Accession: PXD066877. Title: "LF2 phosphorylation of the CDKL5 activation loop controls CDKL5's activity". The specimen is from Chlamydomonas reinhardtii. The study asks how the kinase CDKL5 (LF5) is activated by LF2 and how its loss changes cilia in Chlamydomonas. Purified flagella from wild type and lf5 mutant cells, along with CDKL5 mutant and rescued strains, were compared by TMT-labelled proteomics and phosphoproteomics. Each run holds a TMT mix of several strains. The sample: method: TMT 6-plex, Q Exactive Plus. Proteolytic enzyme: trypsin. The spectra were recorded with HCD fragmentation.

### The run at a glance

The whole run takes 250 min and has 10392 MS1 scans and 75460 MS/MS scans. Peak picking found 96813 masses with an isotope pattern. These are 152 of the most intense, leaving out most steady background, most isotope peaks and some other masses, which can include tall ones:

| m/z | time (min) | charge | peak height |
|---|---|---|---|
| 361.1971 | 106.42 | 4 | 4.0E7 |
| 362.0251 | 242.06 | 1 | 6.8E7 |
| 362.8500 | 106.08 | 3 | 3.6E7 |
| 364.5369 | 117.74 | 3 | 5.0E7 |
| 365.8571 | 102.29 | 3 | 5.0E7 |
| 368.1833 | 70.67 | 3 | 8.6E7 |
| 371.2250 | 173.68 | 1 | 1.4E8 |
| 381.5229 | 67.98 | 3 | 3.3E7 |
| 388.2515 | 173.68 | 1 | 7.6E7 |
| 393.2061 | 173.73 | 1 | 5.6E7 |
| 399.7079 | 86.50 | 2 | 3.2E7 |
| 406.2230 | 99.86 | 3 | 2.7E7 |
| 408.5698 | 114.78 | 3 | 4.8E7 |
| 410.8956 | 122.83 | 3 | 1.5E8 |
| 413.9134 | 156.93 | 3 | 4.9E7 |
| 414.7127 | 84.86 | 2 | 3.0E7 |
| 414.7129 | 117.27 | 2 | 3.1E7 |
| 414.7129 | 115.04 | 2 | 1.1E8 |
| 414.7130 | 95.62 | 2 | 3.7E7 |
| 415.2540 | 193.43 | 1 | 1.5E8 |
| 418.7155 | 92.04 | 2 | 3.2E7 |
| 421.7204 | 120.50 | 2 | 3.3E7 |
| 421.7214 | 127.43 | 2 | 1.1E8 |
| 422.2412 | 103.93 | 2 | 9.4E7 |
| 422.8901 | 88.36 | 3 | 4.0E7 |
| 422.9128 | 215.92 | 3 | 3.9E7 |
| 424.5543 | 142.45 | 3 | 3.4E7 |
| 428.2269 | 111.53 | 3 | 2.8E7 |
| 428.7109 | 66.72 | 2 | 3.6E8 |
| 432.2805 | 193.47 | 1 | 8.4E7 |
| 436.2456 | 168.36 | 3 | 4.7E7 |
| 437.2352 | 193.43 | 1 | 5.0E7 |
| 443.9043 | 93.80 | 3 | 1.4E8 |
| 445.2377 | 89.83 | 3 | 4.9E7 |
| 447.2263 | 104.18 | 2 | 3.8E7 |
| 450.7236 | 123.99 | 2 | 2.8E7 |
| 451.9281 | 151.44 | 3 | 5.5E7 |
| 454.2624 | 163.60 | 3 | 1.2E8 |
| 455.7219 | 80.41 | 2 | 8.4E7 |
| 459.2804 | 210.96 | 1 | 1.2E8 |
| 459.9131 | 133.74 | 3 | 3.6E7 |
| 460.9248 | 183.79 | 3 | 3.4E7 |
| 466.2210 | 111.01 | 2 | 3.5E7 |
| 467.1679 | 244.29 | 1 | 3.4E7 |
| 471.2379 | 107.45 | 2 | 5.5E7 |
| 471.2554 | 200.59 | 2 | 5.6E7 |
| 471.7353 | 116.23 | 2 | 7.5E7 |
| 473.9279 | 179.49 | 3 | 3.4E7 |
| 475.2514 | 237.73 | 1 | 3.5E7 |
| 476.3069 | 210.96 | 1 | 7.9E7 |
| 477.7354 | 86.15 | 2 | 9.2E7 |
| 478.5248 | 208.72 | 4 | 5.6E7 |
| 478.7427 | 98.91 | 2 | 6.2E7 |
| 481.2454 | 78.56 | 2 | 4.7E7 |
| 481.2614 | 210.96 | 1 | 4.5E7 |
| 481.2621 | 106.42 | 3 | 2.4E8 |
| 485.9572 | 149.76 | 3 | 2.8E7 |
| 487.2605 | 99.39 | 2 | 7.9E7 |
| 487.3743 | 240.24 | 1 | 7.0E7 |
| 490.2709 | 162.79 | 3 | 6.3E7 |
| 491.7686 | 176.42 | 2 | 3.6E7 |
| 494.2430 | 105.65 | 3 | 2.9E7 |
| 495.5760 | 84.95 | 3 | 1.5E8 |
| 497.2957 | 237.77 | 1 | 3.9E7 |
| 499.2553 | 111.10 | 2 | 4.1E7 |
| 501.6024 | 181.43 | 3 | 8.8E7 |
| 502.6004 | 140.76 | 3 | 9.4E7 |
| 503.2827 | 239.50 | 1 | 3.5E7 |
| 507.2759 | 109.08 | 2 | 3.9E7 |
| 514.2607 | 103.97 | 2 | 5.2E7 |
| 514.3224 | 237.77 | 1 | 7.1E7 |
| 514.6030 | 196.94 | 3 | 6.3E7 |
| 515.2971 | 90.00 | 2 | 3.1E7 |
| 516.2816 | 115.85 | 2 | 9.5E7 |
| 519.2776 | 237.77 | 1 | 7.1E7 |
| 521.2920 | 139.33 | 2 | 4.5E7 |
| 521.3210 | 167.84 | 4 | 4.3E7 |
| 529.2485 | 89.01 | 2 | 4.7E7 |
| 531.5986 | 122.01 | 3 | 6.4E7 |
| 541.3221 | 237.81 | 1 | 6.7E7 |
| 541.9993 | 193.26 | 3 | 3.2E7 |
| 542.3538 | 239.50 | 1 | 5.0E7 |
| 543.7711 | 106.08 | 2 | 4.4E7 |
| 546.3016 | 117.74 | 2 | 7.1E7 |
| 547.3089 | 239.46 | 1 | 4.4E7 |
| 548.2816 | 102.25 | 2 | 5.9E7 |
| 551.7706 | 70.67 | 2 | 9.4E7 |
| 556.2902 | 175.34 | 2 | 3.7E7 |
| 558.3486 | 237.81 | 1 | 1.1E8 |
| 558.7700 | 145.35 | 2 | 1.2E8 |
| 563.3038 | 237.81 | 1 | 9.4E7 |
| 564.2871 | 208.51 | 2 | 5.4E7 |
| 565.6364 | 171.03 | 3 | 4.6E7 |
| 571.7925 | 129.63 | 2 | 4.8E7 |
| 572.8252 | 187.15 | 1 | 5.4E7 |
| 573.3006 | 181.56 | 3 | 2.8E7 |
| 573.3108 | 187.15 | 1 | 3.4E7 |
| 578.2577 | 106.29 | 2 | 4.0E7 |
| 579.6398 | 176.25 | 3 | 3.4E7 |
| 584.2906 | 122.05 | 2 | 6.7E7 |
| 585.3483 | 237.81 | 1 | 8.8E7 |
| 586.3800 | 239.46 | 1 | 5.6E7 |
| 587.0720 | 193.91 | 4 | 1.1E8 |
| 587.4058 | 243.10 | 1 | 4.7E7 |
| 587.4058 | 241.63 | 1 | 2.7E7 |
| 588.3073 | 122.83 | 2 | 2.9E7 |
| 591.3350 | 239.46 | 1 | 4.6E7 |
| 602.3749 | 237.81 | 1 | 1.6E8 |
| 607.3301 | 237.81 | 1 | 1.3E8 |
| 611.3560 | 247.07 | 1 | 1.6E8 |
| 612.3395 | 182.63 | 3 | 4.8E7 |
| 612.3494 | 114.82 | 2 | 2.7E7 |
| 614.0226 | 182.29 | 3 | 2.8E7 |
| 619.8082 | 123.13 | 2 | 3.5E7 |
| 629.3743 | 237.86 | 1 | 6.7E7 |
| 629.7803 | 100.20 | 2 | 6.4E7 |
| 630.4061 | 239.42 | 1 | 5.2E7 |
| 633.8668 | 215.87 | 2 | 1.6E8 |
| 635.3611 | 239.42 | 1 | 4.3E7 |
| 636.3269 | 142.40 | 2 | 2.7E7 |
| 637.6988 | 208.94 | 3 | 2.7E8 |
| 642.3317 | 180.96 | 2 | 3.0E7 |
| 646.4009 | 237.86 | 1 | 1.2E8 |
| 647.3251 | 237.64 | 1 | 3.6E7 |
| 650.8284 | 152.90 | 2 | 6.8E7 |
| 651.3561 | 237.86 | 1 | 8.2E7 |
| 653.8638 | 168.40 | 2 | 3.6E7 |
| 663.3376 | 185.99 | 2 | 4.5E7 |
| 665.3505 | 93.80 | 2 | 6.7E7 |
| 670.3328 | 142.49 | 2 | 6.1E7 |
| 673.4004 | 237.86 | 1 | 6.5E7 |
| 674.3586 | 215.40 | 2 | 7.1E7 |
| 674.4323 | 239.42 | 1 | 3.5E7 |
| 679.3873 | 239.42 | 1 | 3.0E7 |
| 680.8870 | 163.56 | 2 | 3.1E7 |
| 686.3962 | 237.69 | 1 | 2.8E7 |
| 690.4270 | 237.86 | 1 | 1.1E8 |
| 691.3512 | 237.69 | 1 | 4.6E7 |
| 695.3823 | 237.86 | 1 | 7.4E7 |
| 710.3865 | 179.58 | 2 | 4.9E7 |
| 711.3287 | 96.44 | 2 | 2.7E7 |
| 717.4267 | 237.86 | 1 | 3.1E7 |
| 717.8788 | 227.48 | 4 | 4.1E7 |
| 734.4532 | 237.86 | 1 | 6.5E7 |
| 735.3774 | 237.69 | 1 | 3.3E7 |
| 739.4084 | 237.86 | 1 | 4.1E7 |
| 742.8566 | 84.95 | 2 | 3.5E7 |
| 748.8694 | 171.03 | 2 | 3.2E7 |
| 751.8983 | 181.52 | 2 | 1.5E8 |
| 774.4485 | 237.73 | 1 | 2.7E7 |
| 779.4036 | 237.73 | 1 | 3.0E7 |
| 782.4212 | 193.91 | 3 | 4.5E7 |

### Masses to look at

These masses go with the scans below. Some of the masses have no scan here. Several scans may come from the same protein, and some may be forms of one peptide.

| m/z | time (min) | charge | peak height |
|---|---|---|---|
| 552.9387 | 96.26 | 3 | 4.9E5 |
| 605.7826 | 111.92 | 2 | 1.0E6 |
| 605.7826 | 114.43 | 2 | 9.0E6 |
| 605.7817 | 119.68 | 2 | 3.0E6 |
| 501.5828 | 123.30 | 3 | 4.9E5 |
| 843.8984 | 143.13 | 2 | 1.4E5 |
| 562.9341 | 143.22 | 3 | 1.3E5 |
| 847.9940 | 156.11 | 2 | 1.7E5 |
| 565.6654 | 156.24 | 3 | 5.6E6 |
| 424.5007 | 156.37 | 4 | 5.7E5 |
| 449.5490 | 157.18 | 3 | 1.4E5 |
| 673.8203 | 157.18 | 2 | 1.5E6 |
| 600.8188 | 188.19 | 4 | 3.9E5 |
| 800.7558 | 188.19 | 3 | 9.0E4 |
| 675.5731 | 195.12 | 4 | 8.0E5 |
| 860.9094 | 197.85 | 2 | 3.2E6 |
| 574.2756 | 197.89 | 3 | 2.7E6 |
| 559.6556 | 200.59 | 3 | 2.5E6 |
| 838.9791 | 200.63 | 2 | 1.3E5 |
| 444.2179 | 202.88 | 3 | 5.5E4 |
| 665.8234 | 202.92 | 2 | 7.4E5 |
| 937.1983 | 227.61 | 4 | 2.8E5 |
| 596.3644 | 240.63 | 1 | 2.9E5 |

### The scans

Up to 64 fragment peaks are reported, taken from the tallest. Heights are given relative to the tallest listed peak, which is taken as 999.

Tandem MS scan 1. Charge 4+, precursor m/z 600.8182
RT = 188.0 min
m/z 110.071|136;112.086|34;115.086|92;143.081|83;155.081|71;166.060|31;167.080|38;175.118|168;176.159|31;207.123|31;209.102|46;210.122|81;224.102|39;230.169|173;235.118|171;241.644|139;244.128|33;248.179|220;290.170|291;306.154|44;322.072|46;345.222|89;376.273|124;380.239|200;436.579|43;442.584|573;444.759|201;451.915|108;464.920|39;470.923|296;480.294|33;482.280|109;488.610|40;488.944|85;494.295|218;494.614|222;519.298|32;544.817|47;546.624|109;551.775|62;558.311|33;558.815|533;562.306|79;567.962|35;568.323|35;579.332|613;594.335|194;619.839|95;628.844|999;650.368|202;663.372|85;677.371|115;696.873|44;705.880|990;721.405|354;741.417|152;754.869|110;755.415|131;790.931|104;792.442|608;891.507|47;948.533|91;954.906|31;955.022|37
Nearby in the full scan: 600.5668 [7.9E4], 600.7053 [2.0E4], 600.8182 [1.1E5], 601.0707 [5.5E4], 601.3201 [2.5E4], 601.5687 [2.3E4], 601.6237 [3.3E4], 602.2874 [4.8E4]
Potential peptides:
1) (tmt)-GK(tmt)DEVEAS(ph)PGVAAAPHAVR with an M+1 precursor	0.99
Protein: Uncharacterized protein (CHLRE_01g025400v5, A0A2K3E6E5)
Fragment annotation:
175.118 → y1
345.222 → y3
482.280 → y4
241.644 → y4++
579.332 → y5
290.170 → y5++
650.368 → y6
721.405 → y7
792.442 → y8
891.507 → y9
948.533 → y10
380.239 → b3++
444.759 → b4++
494.295 → b5++
558.815 → b6++
594.335 → b7++
754.869 → b10++
562.306 → y5-NH3
628.844 → b8-H3PO4++
677.371 → b9-H3PO4++
705.880 → b10-H3PO4++
755.415 → b11-H3PO4++
790.931 → b12-H3PO4++
115.086 → int(AA-CO)
143.081 → int(AA)
155.081 → int(PG)
207.123 → int(PH-CO)
209.102 → int(HA)
235.118 → int(PH)
306.154 → int(APH)
110.071 → imm(H)
112.086 → imm(R-NH3)
230.169 → intact tag

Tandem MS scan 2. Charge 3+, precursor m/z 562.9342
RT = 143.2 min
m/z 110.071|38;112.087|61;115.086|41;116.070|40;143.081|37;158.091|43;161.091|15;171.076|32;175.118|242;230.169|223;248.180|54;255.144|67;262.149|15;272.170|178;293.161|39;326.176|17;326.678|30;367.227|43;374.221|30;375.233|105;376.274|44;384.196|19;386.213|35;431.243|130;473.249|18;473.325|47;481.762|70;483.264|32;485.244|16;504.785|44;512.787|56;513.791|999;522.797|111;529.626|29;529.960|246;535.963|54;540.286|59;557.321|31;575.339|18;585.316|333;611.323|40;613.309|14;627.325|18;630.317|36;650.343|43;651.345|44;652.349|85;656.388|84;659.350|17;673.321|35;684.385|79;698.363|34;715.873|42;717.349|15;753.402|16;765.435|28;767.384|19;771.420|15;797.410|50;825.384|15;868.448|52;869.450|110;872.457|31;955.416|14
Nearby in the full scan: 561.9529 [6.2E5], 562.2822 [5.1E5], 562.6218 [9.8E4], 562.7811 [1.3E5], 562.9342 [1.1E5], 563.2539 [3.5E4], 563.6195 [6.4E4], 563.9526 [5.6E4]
Potential peptides:
1) (tmt)-GSGPGVSTSTSTS(ph)PR	0.65
2) (tmt)-GSGPGVSTSTS(ph)TSPR	0.15
3) (tmt)-GSGPGVSTST(ph)STSPR	0.10
4) (tmt)-GSGPGVSTSTST(ph)SPR	0.05
These differ only in where the modification sits.
Protein: OTU domain-containing protein (CHLRE_09g392250v5, A0A2K3DDE7)
Fragment annotation under the best match:
175.118 → y1
272.170 → y2
374.221 → b2
431.243 → b3
585.316 → b5
684.385 → b6
771.420 → b7
872.457 → b8
158.091 → y1-NH3
255.144 → y2-NH3
630.317 → y6-H3PO4
717.349 → y7-H3PO4
753.402 → b7-H2O
557.321 → a5
656.388 → a6
112.087 → imm(R-NH3)
230.169 → intact tag

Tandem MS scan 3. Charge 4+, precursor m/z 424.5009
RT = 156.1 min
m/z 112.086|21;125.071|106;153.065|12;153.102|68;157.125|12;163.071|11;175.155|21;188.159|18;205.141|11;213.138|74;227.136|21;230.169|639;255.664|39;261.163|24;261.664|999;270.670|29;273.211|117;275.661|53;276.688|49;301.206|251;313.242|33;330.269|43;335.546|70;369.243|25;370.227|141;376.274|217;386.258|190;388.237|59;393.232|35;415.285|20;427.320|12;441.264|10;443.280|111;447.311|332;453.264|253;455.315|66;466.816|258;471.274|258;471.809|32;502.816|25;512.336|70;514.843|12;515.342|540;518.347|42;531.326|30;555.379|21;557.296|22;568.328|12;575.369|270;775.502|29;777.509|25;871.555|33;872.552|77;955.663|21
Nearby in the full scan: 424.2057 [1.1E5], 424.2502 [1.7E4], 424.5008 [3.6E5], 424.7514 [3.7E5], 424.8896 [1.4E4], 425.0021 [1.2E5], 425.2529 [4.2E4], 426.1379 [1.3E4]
Potential peptides:
1) (tmt)-AST(ph)PPK(tmt)GAAK(tmt)	0.95
Protein: Uncharacterized protein (CHLRE_01g025400v5, A0A2K3E6E5)
Fragment annotation:
376.274 → y1
447.311 → y2
518.347 → y3
575.369 → y4
466.816 → y5++
515.342 → y6++
301.206 → b1
388.237 → b2
370.227 → b2-H2O
471.274 → b3-H3PO4
568.328 → b4-H3PO4
273.211 → a1
415.285 → int(K(tmt)G)
427.320 → int(PK(tmt)-CO)
455.315 → int(PK(tmt))
512.336 → int(PK(tmt)G)
230.169 → intact tag

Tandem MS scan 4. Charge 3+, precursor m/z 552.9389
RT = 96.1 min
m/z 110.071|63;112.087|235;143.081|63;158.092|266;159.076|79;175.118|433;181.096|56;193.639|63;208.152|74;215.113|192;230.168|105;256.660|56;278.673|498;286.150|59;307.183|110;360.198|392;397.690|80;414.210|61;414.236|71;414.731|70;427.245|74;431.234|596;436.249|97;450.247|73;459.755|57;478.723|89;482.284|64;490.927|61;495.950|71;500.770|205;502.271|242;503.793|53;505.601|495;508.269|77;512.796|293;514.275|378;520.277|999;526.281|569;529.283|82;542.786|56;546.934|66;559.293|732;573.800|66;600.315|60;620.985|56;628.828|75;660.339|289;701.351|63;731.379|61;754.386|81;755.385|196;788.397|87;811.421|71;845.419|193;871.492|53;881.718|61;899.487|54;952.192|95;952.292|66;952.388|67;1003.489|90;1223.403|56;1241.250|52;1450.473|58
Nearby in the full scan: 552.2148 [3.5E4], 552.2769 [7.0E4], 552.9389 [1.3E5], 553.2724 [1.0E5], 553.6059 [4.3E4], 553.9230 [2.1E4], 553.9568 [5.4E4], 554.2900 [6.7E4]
Potential peptides:
1) (tmt)-RTS(ph)GTGGATGAAGAGR	0.80
2) (tmt)-RT(ph)SGTGGATGAAGAGR	0.15
These differ only in where the modification sits.
Protein: Uncharacterized protein (CHLRE_17g722450v5, A0A2K3CQE0)
Fragment annotation under the best match:
175.118 → y1
360.198 → y4
431.234 → y5
502.271 → y6
559.293 → y7
660.339 → y8
731.379 → y9
788.397 → y10
845.419 → y11
1003.489 → y13
193.639 → b1++
158.092 → y1-NH3
215.113 → y2-NH3
286.150 → y3-NH3
414.210 → y5-NH3
278.673 → b3-H3PO4++
307.183 → b4-H3PO4++
397.690 → b5-H2O++
414.731 → b7-H3PO4++
899.487 → b8-H3PO4
450.247 → b8-H3PO4++
500.770 → b9-H3PO4++
529.283 → b10-H3PO4++
600.315 → b12-H3PO4++
628.828 → b13-H3PO4++
520.277 → prec-H3PO4+++
546.934 → prec-H2O+++
143.081 → int(AA)
159.076 → int(GT)
112.087 → imm(R-NH3)
230.168 → intact tag

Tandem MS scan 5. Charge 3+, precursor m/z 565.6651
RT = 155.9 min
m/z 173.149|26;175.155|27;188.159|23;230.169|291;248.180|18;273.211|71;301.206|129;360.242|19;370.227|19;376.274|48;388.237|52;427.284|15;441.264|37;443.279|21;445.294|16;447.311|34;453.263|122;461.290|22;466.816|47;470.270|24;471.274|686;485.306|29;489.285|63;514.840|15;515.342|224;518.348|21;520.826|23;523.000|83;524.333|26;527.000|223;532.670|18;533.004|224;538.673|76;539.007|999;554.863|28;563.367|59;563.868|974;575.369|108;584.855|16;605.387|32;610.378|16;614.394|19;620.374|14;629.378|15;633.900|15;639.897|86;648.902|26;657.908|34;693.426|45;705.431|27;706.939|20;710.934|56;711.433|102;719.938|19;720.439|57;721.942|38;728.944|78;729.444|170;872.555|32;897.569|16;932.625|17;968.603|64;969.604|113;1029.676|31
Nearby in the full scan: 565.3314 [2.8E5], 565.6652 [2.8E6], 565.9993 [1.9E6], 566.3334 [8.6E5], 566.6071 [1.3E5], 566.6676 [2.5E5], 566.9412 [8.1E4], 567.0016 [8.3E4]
Same neutral mass as scan 3, at another charge and at about the same time. The peaks in common include scan 3's b1, b2, y1, y2, y3, y4, y5++ and y6++.
Potential peptides:
1) (tmt)-AST(ph)PPK(tmt)GAAK(tmt)	0.98
Protein: Uncharacterized protein (CHLRE_01g025400v5, A0A2K3E6E5)
Fragment annotation:
376.274 → y1
447.311 → y2
518.348 → y3
575.369 → y4
932.625 → y5
466.816 → y5++
1029.676 → y6
515.342 → y6++
563.868 → y7++
301.206 → b1
388.237 → b2
605.387 → y8-H3PO4++
648.902 → y9-H3PO4++
370.227 → b2-H2O
471.274 → b3-H3PO4
273.211 → a1
360.242 → a2
533.004 → prec-H3PO4+++
230.169 → intact tag

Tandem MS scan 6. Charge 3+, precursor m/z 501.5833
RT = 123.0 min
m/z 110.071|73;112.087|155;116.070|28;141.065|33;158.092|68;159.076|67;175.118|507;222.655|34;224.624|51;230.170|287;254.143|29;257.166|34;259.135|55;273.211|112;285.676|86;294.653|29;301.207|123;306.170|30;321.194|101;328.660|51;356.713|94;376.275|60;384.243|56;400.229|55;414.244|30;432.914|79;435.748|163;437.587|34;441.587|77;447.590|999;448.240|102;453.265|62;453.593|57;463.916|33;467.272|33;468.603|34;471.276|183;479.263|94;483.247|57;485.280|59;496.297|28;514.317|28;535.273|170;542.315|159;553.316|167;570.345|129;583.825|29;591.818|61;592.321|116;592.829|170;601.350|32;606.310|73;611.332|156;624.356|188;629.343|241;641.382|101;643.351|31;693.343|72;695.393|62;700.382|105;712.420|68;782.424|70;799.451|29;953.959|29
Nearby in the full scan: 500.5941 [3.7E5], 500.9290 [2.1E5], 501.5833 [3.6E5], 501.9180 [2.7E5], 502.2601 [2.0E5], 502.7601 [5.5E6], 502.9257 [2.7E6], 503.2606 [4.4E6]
Potential peptides:
1) (tmt)-AM(ox)SASAAGS(ph)LRR	0.99
Protein: Uncharacterized protein (CHLRE_17g732150v5, A8JFD9)
Fragment annotation:
175.118 → y1
222.655 → y3++
301.207 → b1
448.240 → b2
535.273 → b3
606.310 → b4
693.343 → b5
158.092 → y1-NH3
257.166 → y4-H3PO4++
570.345 → y5-H3PO4
285.676 → y5-H3PO4++
641.382 → y6-H3PO4
321.194 → y6-H3PO4++
712.420 → y7-H3PO4
356.713 → y7-H3PO4++
799.451 → y8-H3PO4
400.229 → y8-H3PO4++
435.748 → y9-H3PO4++
479.263 → y10-H3PO4++
384.243 → b2-CH4SO
471.276 → b3-CH4SO
542.315 → b4-CH4SO
629.343 → b5-CH4SO
700.382 → b6-CH4SO
273.211 → a1
112.087 → imm(R-NH3)
230.170 → intact tag

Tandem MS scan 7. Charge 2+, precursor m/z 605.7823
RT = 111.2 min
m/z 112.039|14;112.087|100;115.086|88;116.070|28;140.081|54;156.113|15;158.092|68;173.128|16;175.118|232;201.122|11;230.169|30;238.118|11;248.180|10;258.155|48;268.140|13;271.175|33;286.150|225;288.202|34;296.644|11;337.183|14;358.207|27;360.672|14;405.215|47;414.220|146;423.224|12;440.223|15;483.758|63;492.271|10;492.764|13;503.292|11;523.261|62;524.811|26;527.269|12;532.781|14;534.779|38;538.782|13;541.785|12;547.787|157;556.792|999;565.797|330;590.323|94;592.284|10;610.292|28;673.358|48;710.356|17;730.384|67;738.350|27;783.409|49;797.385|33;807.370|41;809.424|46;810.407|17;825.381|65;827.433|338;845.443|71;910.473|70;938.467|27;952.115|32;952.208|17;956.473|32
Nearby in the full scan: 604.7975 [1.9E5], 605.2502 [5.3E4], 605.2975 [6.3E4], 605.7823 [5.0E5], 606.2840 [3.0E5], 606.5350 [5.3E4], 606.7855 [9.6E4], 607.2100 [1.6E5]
Potential peptides:
1) (ac)-SRPGT(ph)SQSLR	0.98
Protein: Uncharacterized protein (CHLRE_17g732150v5, A8JFD9)
Fragment annotation:
175.118 → y1
288.202 → y2
503.292 → y4
590.323 → y5
286.150 → b2
440.223 → b4
158.092 → y1-NH3
271.175 → y2-NH3
358.207 → y3-NH3
673.358 → y6-H3PO4
337.183 → y6-H3PO4++
730.384 → y7-H3PO4
827.433 → y8-H3PO4
414.220 → y8-H3PO4++
492.271 → y9-H3PO4++
268.140 → b2-H2O
523.261 → b5-H3PO4
610.292 → b6-H3PO4
738.350 → b7-H3PO4
825.381 → b8-H3PO4
938.467 → b9-H3PO4
258.155 → a2
556.792 → prec-H3PO4++
173.128 → int(SL-CO)
201.122 → int(SL)
112.087 → imm(R-NH3)

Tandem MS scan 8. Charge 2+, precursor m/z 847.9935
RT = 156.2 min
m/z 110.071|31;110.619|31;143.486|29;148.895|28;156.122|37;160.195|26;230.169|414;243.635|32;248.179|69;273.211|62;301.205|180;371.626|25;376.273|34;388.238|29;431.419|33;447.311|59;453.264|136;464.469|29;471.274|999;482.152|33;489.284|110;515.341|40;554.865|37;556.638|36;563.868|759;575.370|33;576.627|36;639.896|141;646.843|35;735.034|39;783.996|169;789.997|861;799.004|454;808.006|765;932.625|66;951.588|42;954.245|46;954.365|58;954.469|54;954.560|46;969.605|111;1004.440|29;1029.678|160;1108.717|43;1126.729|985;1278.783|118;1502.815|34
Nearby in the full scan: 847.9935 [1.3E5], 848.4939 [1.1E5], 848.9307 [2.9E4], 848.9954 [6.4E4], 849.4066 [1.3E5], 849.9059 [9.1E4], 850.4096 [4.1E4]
The same neutral mass as scan 5, at another charge and at about the same time. Shared peaks include scan 5's b2, y1, y2, y4, y5, y6, y6++ and y7++.
Potential peptides:
1) (tmt)-AST(ph)PPK(tmt)GAAK(tmt)	0.99
Protein: Uncharacterized protein (CHLRE_01g025400v5, A0A2K3E6E5)
Fragment annotation:
376.273 → y1
447.311 → y2
575.370 → y4
932.625 → y5
1029.678 → y6
515.341 → y6++
1126.729 → y7
563.868 → y7++
301.205 → b1
388.238 → b2
471.274 → b3-H3PO4
273.211 → a1
799.004 → prec-H3PO4++
230.169 → intact tag

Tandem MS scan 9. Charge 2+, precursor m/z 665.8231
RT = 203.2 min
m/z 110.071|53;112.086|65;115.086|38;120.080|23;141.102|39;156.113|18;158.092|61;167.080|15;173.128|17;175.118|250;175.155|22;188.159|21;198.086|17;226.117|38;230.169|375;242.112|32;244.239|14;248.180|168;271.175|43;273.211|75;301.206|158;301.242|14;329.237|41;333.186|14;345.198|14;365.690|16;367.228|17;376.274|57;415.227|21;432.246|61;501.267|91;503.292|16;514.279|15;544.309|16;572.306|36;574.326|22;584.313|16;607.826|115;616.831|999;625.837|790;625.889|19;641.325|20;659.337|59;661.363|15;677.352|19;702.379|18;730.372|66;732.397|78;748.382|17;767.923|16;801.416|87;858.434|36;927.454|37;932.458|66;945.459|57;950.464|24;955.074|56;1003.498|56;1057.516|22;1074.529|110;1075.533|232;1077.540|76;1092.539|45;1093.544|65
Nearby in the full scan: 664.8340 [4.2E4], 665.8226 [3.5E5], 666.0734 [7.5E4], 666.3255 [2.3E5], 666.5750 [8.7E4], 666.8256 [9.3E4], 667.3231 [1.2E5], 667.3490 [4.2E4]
Potential peptides:
1) (tmt)-AMS(ph)ASAAGSLR	0.99
Protein: Uncharacterized protein (CHLRE_17g732150v5, A8JFD9)
Fragment annotation:
175.118 → y1
503.292 → y5
574.326 → y6
661.363 → y7
732.397 → y8
301.206 → b1
432.246 → b2
158.092 → y1-NH3
271.175 → y2-NH3
415.227 → y4-NH3
932.458 → y10-H3PO4
501.267 → b3-H3PO4
572.306 → b4-H3PO4
659.337 → b5-H3PO4
730.372 → b6-H3PO4
801.416 → b7-H3PO4
858.434 → b8-H3PO4
945.459 → b9-H3PO4
273.211 → a1
616.831 → prec-H3PO4++
112.086 → imm(R-NH3)
230.169 → intact tag

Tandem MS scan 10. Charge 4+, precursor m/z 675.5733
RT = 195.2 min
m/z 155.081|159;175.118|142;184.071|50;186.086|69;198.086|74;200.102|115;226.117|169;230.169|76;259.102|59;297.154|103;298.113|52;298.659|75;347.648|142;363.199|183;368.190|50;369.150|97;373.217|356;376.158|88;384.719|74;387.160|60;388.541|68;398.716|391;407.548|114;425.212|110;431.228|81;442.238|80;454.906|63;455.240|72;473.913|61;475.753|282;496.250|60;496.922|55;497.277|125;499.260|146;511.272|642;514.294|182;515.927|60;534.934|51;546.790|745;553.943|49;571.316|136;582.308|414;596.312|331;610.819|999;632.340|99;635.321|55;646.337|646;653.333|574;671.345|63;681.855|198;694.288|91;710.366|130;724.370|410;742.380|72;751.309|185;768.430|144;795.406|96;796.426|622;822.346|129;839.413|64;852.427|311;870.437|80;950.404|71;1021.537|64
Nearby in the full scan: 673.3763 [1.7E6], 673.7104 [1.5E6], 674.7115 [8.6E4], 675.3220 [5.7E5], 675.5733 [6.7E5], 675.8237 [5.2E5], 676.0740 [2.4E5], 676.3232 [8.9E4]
Potential peptides: no reliable match

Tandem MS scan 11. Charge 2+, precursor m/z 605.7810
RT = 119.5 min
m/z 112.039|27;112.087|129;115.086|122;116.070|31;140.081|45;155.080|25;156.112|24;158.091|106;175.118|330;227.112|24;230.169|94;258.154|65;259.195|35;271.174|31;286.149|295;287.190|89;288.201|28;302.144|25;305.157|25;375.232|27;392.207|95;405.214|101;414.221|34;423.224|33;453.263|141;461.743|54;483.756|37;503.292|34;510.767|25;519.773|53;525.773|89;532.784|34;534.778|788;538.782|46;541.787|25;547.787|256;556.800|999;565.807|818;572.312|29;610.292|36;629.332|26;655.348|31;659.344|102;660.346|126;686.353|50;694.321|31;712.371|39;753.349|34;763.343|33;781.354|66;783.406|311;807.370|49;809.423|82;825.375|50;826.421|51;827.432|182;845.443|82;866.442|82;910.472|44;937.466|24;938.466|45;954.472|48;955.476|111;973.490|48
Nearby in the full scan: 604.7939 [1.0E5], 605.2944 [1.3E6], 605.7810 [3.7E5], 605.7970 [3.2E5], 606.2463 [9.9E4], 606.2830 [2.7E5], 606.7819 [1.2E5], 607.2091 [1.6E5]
The same precursor as scan 7, but 8 min later. A modification may sit on another residue here, which would move the fragments between the two sites. Shared peaks include scan 7's b2, y1, y2 and y4.
Potential peptides:
1) (ac)-SRPGTS(ph)QSLR	0.75
2) (ac)-SRPGT(ph)SQSLR	0.15
3) (ac)-S(ph)RPGTSQSLR	0.05
These differ only in where the modification sits.
Protein: Uncharacterized protein (CHLRE_17g732150v5, A8JFD9)
Fragment annotation under the best match:
175.118 → y1
288.201 → y2
375.232 → y3
503.292 → y4
286.149 → b2
158.091 → y1-NH3
271.174 → y2-NH3
572.312 → y5-H3PO4
827.432 → y8-H3PO4
414.221 → y8-H3PO4++
610.292 → b6-H3PO4
825.375 → b8-H3PO4
938.466 → b9-H3PO4
258.154 → a2
112.087 → imm(R-NH3)

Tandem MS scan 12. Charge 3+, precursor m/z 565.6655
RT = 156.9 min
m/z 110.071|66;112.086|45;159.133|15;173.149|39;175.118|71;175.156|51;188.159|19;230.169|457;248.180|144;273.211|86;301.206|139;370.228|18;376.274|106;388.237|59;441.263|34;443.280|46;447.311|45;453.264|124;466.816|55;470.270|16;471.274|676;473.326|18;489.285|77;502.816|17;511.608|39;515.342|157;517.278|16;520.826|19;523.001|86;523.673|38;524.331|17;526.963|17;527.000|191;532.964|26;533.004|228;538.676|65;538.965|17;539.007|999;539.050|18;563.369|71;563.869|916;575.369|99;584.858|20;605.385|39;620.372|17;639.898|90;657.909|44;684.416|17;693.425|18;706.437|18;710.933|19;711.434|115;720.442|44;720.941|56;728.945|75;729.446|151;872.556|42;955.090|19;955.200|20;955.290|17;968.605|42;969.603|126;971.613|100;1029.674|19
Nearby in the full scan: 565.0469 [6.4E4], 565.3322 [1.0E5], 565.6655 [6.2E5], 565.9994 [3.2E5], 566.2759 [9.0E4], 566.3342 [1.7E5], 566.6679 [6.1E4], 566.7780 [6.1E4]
The same neutral mass as scan 3, in a different charge state. The peaks in common include that scan's b1, b2, y1, y2, y4, y5++ and y6++.
Potential peptides:
1) (tmt)-AST(ph)PPK(tmt)GAAK(tmt)	0.99
Protein: Uncharacterized protein (CHLRE_01g025400v5, A0A2K3E6E5)
Fragment annotation:
376.274 → y1
447.311 → y2
575.369 → y4
466.816 → y5++
1029.674 → y6
515.342 → y6++
563.869 → y7++
301.206 → b1
388.237 → b2
605.385 → y8-H3PO4++
370.228 → b2-H2O
471.274 → b3-H3PO4
273.211 → a1
533.004 → prec-H3PO4+++
230.169 → intact tag

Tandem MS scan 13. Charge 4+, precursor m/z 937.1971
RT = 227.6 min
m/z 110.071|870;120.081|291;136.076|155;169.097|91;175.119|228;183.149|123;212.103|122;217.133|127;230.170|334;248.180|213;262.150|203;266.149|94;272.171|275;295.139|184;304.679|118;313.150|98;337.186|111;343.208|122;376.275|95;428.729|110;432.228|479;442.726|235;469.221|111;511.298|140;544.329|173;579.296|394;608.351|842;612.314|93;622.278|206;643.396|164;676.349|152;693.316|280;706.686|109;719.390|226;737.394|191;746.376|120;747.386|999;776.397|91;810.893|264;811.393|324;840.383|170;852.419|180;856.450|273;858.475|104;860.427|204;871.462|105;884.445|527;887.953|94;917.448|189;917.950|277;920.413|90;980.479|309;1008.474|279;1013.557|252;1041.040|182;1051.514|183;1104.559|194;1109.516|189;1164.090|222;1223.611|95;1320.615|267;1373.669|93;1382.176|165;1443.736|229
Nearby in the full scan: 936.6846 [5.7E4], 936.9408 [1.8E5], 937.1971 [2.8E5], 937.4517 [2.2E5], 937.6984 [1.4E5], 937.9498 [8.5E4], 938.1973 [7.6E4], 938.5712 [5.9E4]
Potential peptides:
1) (tmt)-SDFPAHPIEPRPPAPGGQYT(ph)PNTAPFAGSSESR with an M+1 precursor	0.95
Protein: Uncharacterized protein (CHLRE_14g613550v5, A0A2K3CXE3)
Fragment annotation:
175.119 → y1
262.150 → y2
622.278 → y6
693.316 → y7
840.383 → y8
469.221 → y9++
1008.474 → y10
1109.516 → y11
1320.615 → y13
432.228 → b2
579.296 → b3
676.349 → b4
747.386 → b5
884.445 → b6
442.726 → b6++
612.314 → b9++
871.462 → b14++
1041.040 → b18++
920.413 → y9-NH3
1382.176 → y27-H3PO4++
1164.090 → b20-H3PO4++
719.390 → a5
856.450 → a6
169.097 → int(PA)
212.103 → int(PN)
266.149 → int(PPA)
295.139 → int(PNT-H2O)
313.150 → int(PNT)
110.071 → imm(H)
120.081 → imm(F)
136.076 → imm(Y)
230.170 → intact tag

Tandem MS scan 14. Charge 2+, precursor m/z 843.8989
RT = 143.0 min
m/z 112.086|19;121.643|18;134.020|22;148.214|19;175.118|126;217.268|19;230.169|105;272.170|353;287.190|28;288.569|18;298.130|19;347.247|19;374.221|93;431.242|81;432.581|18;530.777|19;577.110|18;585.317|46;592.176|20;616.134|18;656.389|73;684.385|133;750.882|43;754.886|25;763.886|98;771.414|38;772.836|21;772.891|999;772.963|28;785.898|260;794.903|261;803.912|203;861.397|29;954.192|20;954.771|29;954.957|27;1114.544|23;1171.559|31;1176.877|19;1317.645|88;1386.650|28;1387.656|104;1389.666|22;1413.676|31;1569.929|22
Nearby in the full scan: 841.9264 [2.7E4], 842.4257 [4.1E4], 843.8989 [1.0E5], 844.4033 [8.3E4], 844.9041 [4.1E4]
Potential peptides:
1) (tmt)-GSGPGVSTSTSTS(ph)PR	0.90
Protein: OTU domain-containing protein (CHLRE_09g392250v5, A0A2K3DDE7)
Fragment annotation:
175.118 → y1
272.170 → y2
287.190 → b1
374.221 → b2
431.242 → b3
585.317 → b5
684.385 → b6
771.414 → b7
1317.645 → b13-H3PO4
656.389 → a6
794.903 → prec-H3PO4++
112.086 → imm(R-NH3)
230.169 → intact tag

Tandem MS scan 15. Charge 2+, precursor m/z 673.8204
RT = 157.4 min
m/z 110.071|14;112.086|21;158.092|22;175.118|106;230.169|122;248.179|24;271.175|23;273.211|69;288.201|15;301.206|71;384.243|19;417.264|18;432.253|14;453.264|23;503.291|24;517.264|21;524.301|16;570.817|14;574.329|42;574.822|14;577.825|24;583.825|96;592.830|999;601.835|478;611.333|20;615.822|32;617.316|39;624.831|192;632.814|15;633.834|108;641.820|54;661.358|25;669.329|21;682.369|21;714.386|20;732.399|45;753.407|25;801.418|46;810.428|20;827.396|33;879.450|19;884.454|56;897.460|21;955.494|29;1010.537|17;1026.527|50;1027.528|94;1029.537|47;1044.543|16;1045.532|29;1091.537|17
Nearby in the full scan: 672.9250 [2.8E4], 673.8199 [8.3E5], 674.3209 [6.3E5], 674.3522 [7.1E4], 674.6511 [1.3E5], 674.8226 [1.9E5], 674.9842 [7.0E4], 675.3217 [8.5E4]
Compared with scan 9, the neutral mass is about 15.99 Da heavier. The peaks in common include that scan's b1, y1, y5, y6, y7 and y8.
Potential peptides:
1) (tmt)-AM(ox)S(ph)ASAAGSLR	0.99
Protein: Uncharacterized protein (CHLRE_17g732150v5, A8JFD9)
Fragment annotation:
175.118 → y1
288.201 → y2
432.253 → y4
503.291 → y5
574.329 → y6
661.358 → y7
732.399 → y8
301.206 → b1
158.092 → y1-NH3
271.175 → y2-NH3
714.386 → y8-H2O
801.418 → y9-H3PO4
384.243 → b2-CH4SO
517.264 → b3-H3PO4
273.211 → a1
624.831 → prec-H3PO4++
641.820 → prec-CH4SO++
112.086 → imm(R-NH3)
230.169 → intact tag

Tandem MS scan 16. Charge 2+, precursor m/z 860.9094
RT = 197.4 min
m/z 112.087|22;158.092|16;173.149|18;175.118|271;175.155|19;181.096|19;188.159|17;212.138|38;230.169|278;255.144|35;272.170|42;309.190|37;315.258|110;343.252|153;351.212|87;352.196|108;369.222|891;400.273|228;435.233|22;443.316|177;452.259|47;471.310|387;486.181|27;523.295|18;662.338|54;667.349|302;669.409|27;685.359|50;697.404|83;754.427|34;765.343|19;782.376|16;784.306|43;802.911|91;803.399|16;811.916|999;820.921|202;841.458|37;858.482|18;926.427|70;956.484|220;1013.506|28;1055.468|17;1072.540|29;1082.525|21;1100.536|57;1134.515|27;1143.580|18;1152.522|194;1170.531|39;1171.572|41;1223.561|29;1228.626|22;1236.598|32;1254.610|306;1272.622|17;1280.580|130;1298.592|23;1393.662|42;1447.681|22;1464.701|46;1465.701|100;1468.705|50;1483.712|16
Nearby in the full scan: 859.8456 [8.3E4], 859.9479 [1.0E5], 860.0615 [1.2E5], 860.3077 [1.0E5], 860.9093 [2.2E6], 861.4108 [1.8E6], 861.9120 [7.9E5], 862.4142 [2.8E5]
Potential peptides:
1) (tmt)-LGAPEGSDGSAT(ph)PPR	0.99
Protein: Uncharacterized protein (CHLRE_01g025400v5, A0A2K3E6E5)
Fragment annotation:
175.118 → y1
272.170 → y2
369.222 → y3
343.252 → b1
400.273 → b2
471.310 → b3
697.404 → b5
754.427 → b6
841.458 → b7
956.484 → b8
1013.506 → b9
1100.536 → b10
1171.572 → b11
158.092 → y1-NH3
255.144 → y2-NH3
351.212 → y3-H2O
352.196 → y3-NH3
452.259 → y4-H3PO4
523.295 → y5-H3PO4
667.349 → y7-H3PO4
782.376 → y8-H3PO4
926.427 → y10-H3PO4
1055.468 → y11-H3PO4
1152.522 → y12-H3PO4
1223.561 → y13-H3PO4
1280.580 → y14-H3PO4
1082.525 → b10-H2O
1254.610 → b12-H3PO4
315.258 → a1
443.316 → a3
669.409 → a5
1072.540 → a10
1143.580 → a11
811.916 → prec-H3PO4++
486.181 → int(PEGSD)
112.087 → imm(R-NH3)
230.169 → intact tag

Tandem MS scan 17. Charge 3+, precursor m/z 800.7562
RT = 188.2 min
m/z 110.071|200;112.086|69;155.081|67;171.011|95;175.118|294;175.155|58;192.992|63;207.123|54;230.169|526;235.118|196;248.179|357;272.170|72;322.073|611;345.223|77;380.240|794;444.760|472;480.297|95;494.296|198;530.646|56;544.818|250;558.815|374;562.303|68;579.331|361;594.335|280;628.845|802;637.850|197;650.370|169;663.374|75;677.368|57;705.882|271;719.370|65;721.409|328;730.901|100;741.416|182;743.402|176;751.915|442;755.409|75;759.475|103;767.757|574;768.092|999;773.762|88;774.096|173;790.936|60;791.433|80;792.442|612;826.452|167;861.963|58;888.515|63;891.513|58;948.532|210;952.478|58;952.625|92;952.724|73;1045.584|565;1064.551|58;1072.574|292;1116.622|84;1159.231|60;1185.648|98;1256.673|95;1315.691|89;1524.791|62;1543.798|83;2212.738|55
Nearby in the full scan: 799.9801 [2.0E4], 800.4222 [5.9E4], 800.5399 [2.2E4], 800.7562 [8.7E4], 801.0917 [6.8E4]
Potential peptides:
1) (tmt)-GK(tmt)DEVEAS(ph)PGVAAAPHAVR with an M+1 precursor	0.99
Protein: Uncharacterized protein (CHLRE_01g025400v5, A0A2K3E6E5)
Fragment annotation:
175.118 → y1
345.223 → y3
579.331 → y5
650.370 → y6
721.409 → y7
792.442 → y8
891.513 → y9
948.532 → y10
1045.584 → y11
759.475 → b3
380.240 → b3++
888.515 → b4
444.760 → b4++
494.296 → b5++
1116.622 → b6
558.815 → b6++
594.335 → b7++
562.303 → y5-NH3
1185.648 → y13-H3PO4
1256.673 → b8-H3PO4
628.845 → b8-H3PO4++
677.368 → b9-H3PO4++
705.882 → b10-H3PO4++
755.409 → b11-H3PO4++
790.936 → b12-H3PO4++
826.452 → b13-H3PO4++
861.963 → b14-H3PO4++
767.757 → prec-H3PO4+++
155.081 → int(PG)
207.123 → int(PH-CO)
235.118 → int(PH)
110.071 → imm(H)
112.086 → imm(R-NH3)
230.169 → intact tag
768.092 → prec-H3PO4+++ iso1
791.433 → b12-H3PO4++ iso1

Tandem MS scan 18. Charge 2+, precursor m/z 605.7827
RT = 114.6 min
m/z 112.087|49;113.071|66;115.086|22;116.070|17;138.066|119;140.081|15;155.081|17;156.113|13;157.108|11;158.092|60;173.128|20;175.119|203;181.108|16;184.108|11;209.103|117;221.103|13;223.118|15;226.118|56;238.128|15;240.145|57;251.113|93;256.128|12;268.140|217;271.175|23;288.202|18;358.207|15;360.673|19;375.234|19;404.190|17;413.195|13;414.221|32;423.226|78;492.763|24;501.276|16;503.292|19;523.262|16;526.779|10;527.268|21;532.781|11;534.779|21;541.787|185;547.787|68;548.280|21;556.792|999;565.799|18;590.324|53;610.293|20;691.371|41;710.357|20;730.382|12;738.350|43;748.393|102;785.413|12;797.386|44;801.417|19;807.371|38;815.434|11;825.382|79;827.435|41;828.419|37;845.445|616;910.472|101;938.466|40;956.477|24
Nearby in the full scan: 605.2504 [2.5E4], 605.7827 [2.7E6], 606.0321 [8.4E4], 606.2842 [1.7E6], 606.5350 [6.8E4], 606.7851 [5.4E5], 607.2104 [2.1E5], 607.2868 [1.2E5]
The same precursor as scan 7, but 3 min later. A modification may sit on another residue here, which would move the fragments between the two sites. Recurring here: that scan's y1, y2, y4 and y5.
Potential peptides:
1) (ac)-S(ph)RPGTSQSLR	0.99
Protein: Uncharacterized protein (CHLRE_17g732150v5, A8JFD9)
Fragment annotation:
175.119 → y1
288.202 → y2
375.234 → y3
503.292 → y4
590.324 → y5
691.371 → y6
748.393 → y7
845.445 → y8
423.226 → y8++
501.276 → y9++
157.108 → y1-H2O
158.092 → y1-NH3
271.175 → y2-NH3
358.207 → y3-NH3
730.382 → y7-H2O
827.435 → y8-H2O
828.419 → y8-NH3
414.221 → y8-H2O++
492.763 → y9-NH3++
268.140 → b2-H3PO4
523.262 → b5-H3PO4
610.293 → b6-H3PO4
738.350 → b7-H3PO4
825.382 → b8-H3PO4
413.195 → b8-H3PO4++
938.466 → b9-H3PO4
556.792 → prec-H3PO4++
155.081 → int(PG)
256.128 → int(PGT)
112.087 → imm(R-NH3)

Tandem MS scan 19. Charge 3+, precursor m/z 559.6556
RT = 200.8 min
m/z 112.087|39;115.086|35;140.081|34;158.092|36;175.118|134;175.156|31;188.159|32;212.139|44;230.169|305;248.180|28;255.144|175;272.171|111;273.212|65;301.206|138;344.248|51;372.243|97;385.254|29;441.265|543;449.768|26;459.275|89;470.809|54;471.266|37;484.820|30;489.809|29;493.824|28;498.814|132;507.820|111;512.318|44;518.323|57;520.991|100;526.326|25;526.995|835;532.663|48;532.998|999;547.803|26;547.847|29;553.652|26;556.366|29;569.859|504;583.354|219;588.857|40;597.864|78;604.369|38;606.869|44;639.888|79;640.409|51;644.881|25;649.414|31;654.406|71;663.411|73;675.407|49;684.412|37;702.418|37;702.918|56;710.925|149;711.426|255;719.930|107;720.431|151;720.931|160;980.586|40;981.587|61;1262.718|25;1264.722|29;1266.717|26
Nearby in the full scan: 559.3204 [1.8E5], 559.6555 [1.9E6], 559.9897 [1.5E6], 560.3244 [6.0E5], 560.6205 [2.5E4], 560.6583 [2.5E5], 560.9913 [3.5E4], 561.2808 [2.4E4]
Potential peptides:
1) (tmt)-AAS(ph)PTK(tmt)PTLPR	0.95
Protein: Uncharacterized protein (CHLRE_13g567363v5, A0A2K3CZD8)
Fragment annotation:
175.118 → y1
272.171 → y2
385.254 → y3
583.354 → y5
470.809 → y6++
569.859 → y8++
301.206 → b1
372.243 → b2
547.803 → b6++
158.092 → y1-NH3
255.144 → y2-NH3
604.369 → y9-H3PO4++
639.888 → y10-H3PO4++
441.265 → b3-H3PO4
498.814 → b6-H3PO4++
597.864 → b8-H3PO4++
654.406 → b9-H3PO4++
273.212 → a1
344.248 → a2
526.995 → prec-H3PO4+++
553.652 → prec-H2O+++
556.366 → int(PTK(tmt))
112.087 → imm(R-NH3)
230.169 → intact tag

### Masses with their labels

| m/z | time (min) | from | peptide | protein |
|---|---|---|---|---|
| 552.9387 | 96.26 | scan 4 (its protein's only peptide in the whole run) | (tmt)-RTS(ph)GTGGATGAAGAGR (site uncertain) | Uncharacterized protein (A0A2K3CQE0) (rests on one peptide) |
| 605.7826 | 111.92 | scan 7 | (ac)-SRPGT(ph)SQSLR | Uncharacterized protein (A8JFD9) |
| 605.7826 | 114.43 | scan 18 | (ac)-S(ph)RPGTSQSLR | Uncharacterized protein (A8JFD9) |
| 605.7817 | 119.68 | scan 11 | (ac)-SRPGTS(ph)QSLR (site uncertain) | Uncharacterized protein (A8JFD9) |
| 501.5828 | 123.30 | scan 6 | (tmt)-AM(ox)SASAAGS(ph)LRR | Uncharacterized protein (A8JFD9) |
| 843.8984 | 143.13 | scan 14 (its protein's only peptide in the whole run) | (tmt)-GSGPGVSTSTSTS(ph)PR | OTU domain-containing protein (A0A2K3DDE7) (rests on one peptide) |
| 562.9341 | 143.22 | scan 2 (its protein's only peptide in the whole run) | (tmt)-GSGPGVSTSTSTS(ph)PR (site uncertain) | OTU domain-containing protein (A0A2K3DDE7) (rests on one peptide) |
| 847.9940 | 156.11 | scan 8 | (tmt)-AST(ph)PPK(tmt)GAAK(tmt) | Uncharacterized protein (A0A2K3E6E5) |
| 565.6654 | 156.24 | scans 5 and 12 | (tmt)-AST(ph)PPK(tmt)GAAK(tmt) | Uncharacterized protein (A0A2K3E6E5) |
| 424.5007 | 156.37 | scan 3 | (tmt)-AST(ph)PPK(tmt)GAAK(tmt) | Uncharacterized protein (A0A2K3E6E5) |
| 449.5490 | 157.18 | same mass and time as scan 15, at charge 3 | (tmt)-AM(ox)S(ph)ASAAGSLR | Uncharacterized protein (A8JFD9) |
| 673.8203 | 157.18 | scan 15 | (tmt)-AM(ox)S(ph)ASAAGSLR | Uncharacterized protein (A8JFD9) |
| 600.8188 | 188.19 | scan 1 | (tmt)-GK(tmt)DEVEAS(ph)PGVAAAPHAVR with an M+1 precursor | Uncharacterized protein (A0A2K3E6E5) |
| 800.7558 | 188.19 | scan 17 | (tmt)-GK(tmt)DEVEAS(ph)PGVAAAPHAVR with an M+1 precursor | Uncharacterized protein (A0A2K3E6E5) |
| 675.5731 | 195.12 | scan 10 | unknown | - |
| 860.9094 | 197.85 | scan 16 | (tmt)-LGAPEGSDGSAT(ph)PPR | Uncharacterized protein (A0A2K3E6E5) |
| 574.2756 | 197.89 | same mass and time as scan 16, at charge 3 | (tmt)-LGAPEGSDGSAT(ph)PPR | Uncharacterized protein (A0A2K3E6E5) |
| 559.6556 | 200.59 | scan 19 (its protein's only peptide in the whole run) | (tmt)-AAS(ph)PTK(tmt)PTLPR | Uncharacterized protein (A0A2K3CZD8) (rests on one peptide) |
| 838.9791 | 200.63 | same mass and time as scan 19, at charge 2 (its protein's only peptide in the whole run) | (tmt)-AAS(ph)PTK(tmt)PTLPR | Uncharacterized protein (A0A2K3CZD8) (rests on one peptide) |
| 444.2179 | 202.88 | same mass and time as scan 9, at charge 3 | (tmt)-AMS(ph)ASAAGSLR | Uncharacterized protein (A8JFD9) |
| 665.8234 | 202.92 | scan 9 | (tmt)-AMS(ph)ASAAGSLR | Uncharacterized protein (A8JFD9) |
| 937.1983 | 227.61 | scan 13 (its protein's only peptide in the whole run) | (tmt)-SDFPAHPIEPRPPAPGGQYT(ph)PNTAPFAGSSESR with an M+1 precursor | Uncharacterized protein (A0A2K3CXE3) (rests on one peptide) |
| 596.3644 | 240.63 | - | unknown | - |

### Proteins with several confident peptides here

- Scans 1, 3, 5, 8, 12, 16 and 17: 3 peptides of Uncharacterized protein (CHLRE_01g025400v5, A0A2K3E6E5). These scans cover residues 3203-3227 and 3230-3248 of its 4929 residues.
- Scans 6, 7, 9, 11, 15 and 18: 3 peptides of Uncharacterized protein (CHLRE_17g732150v5, A8JFD9). These scans cover residues 2-11 and 43-54 of its 203 residues.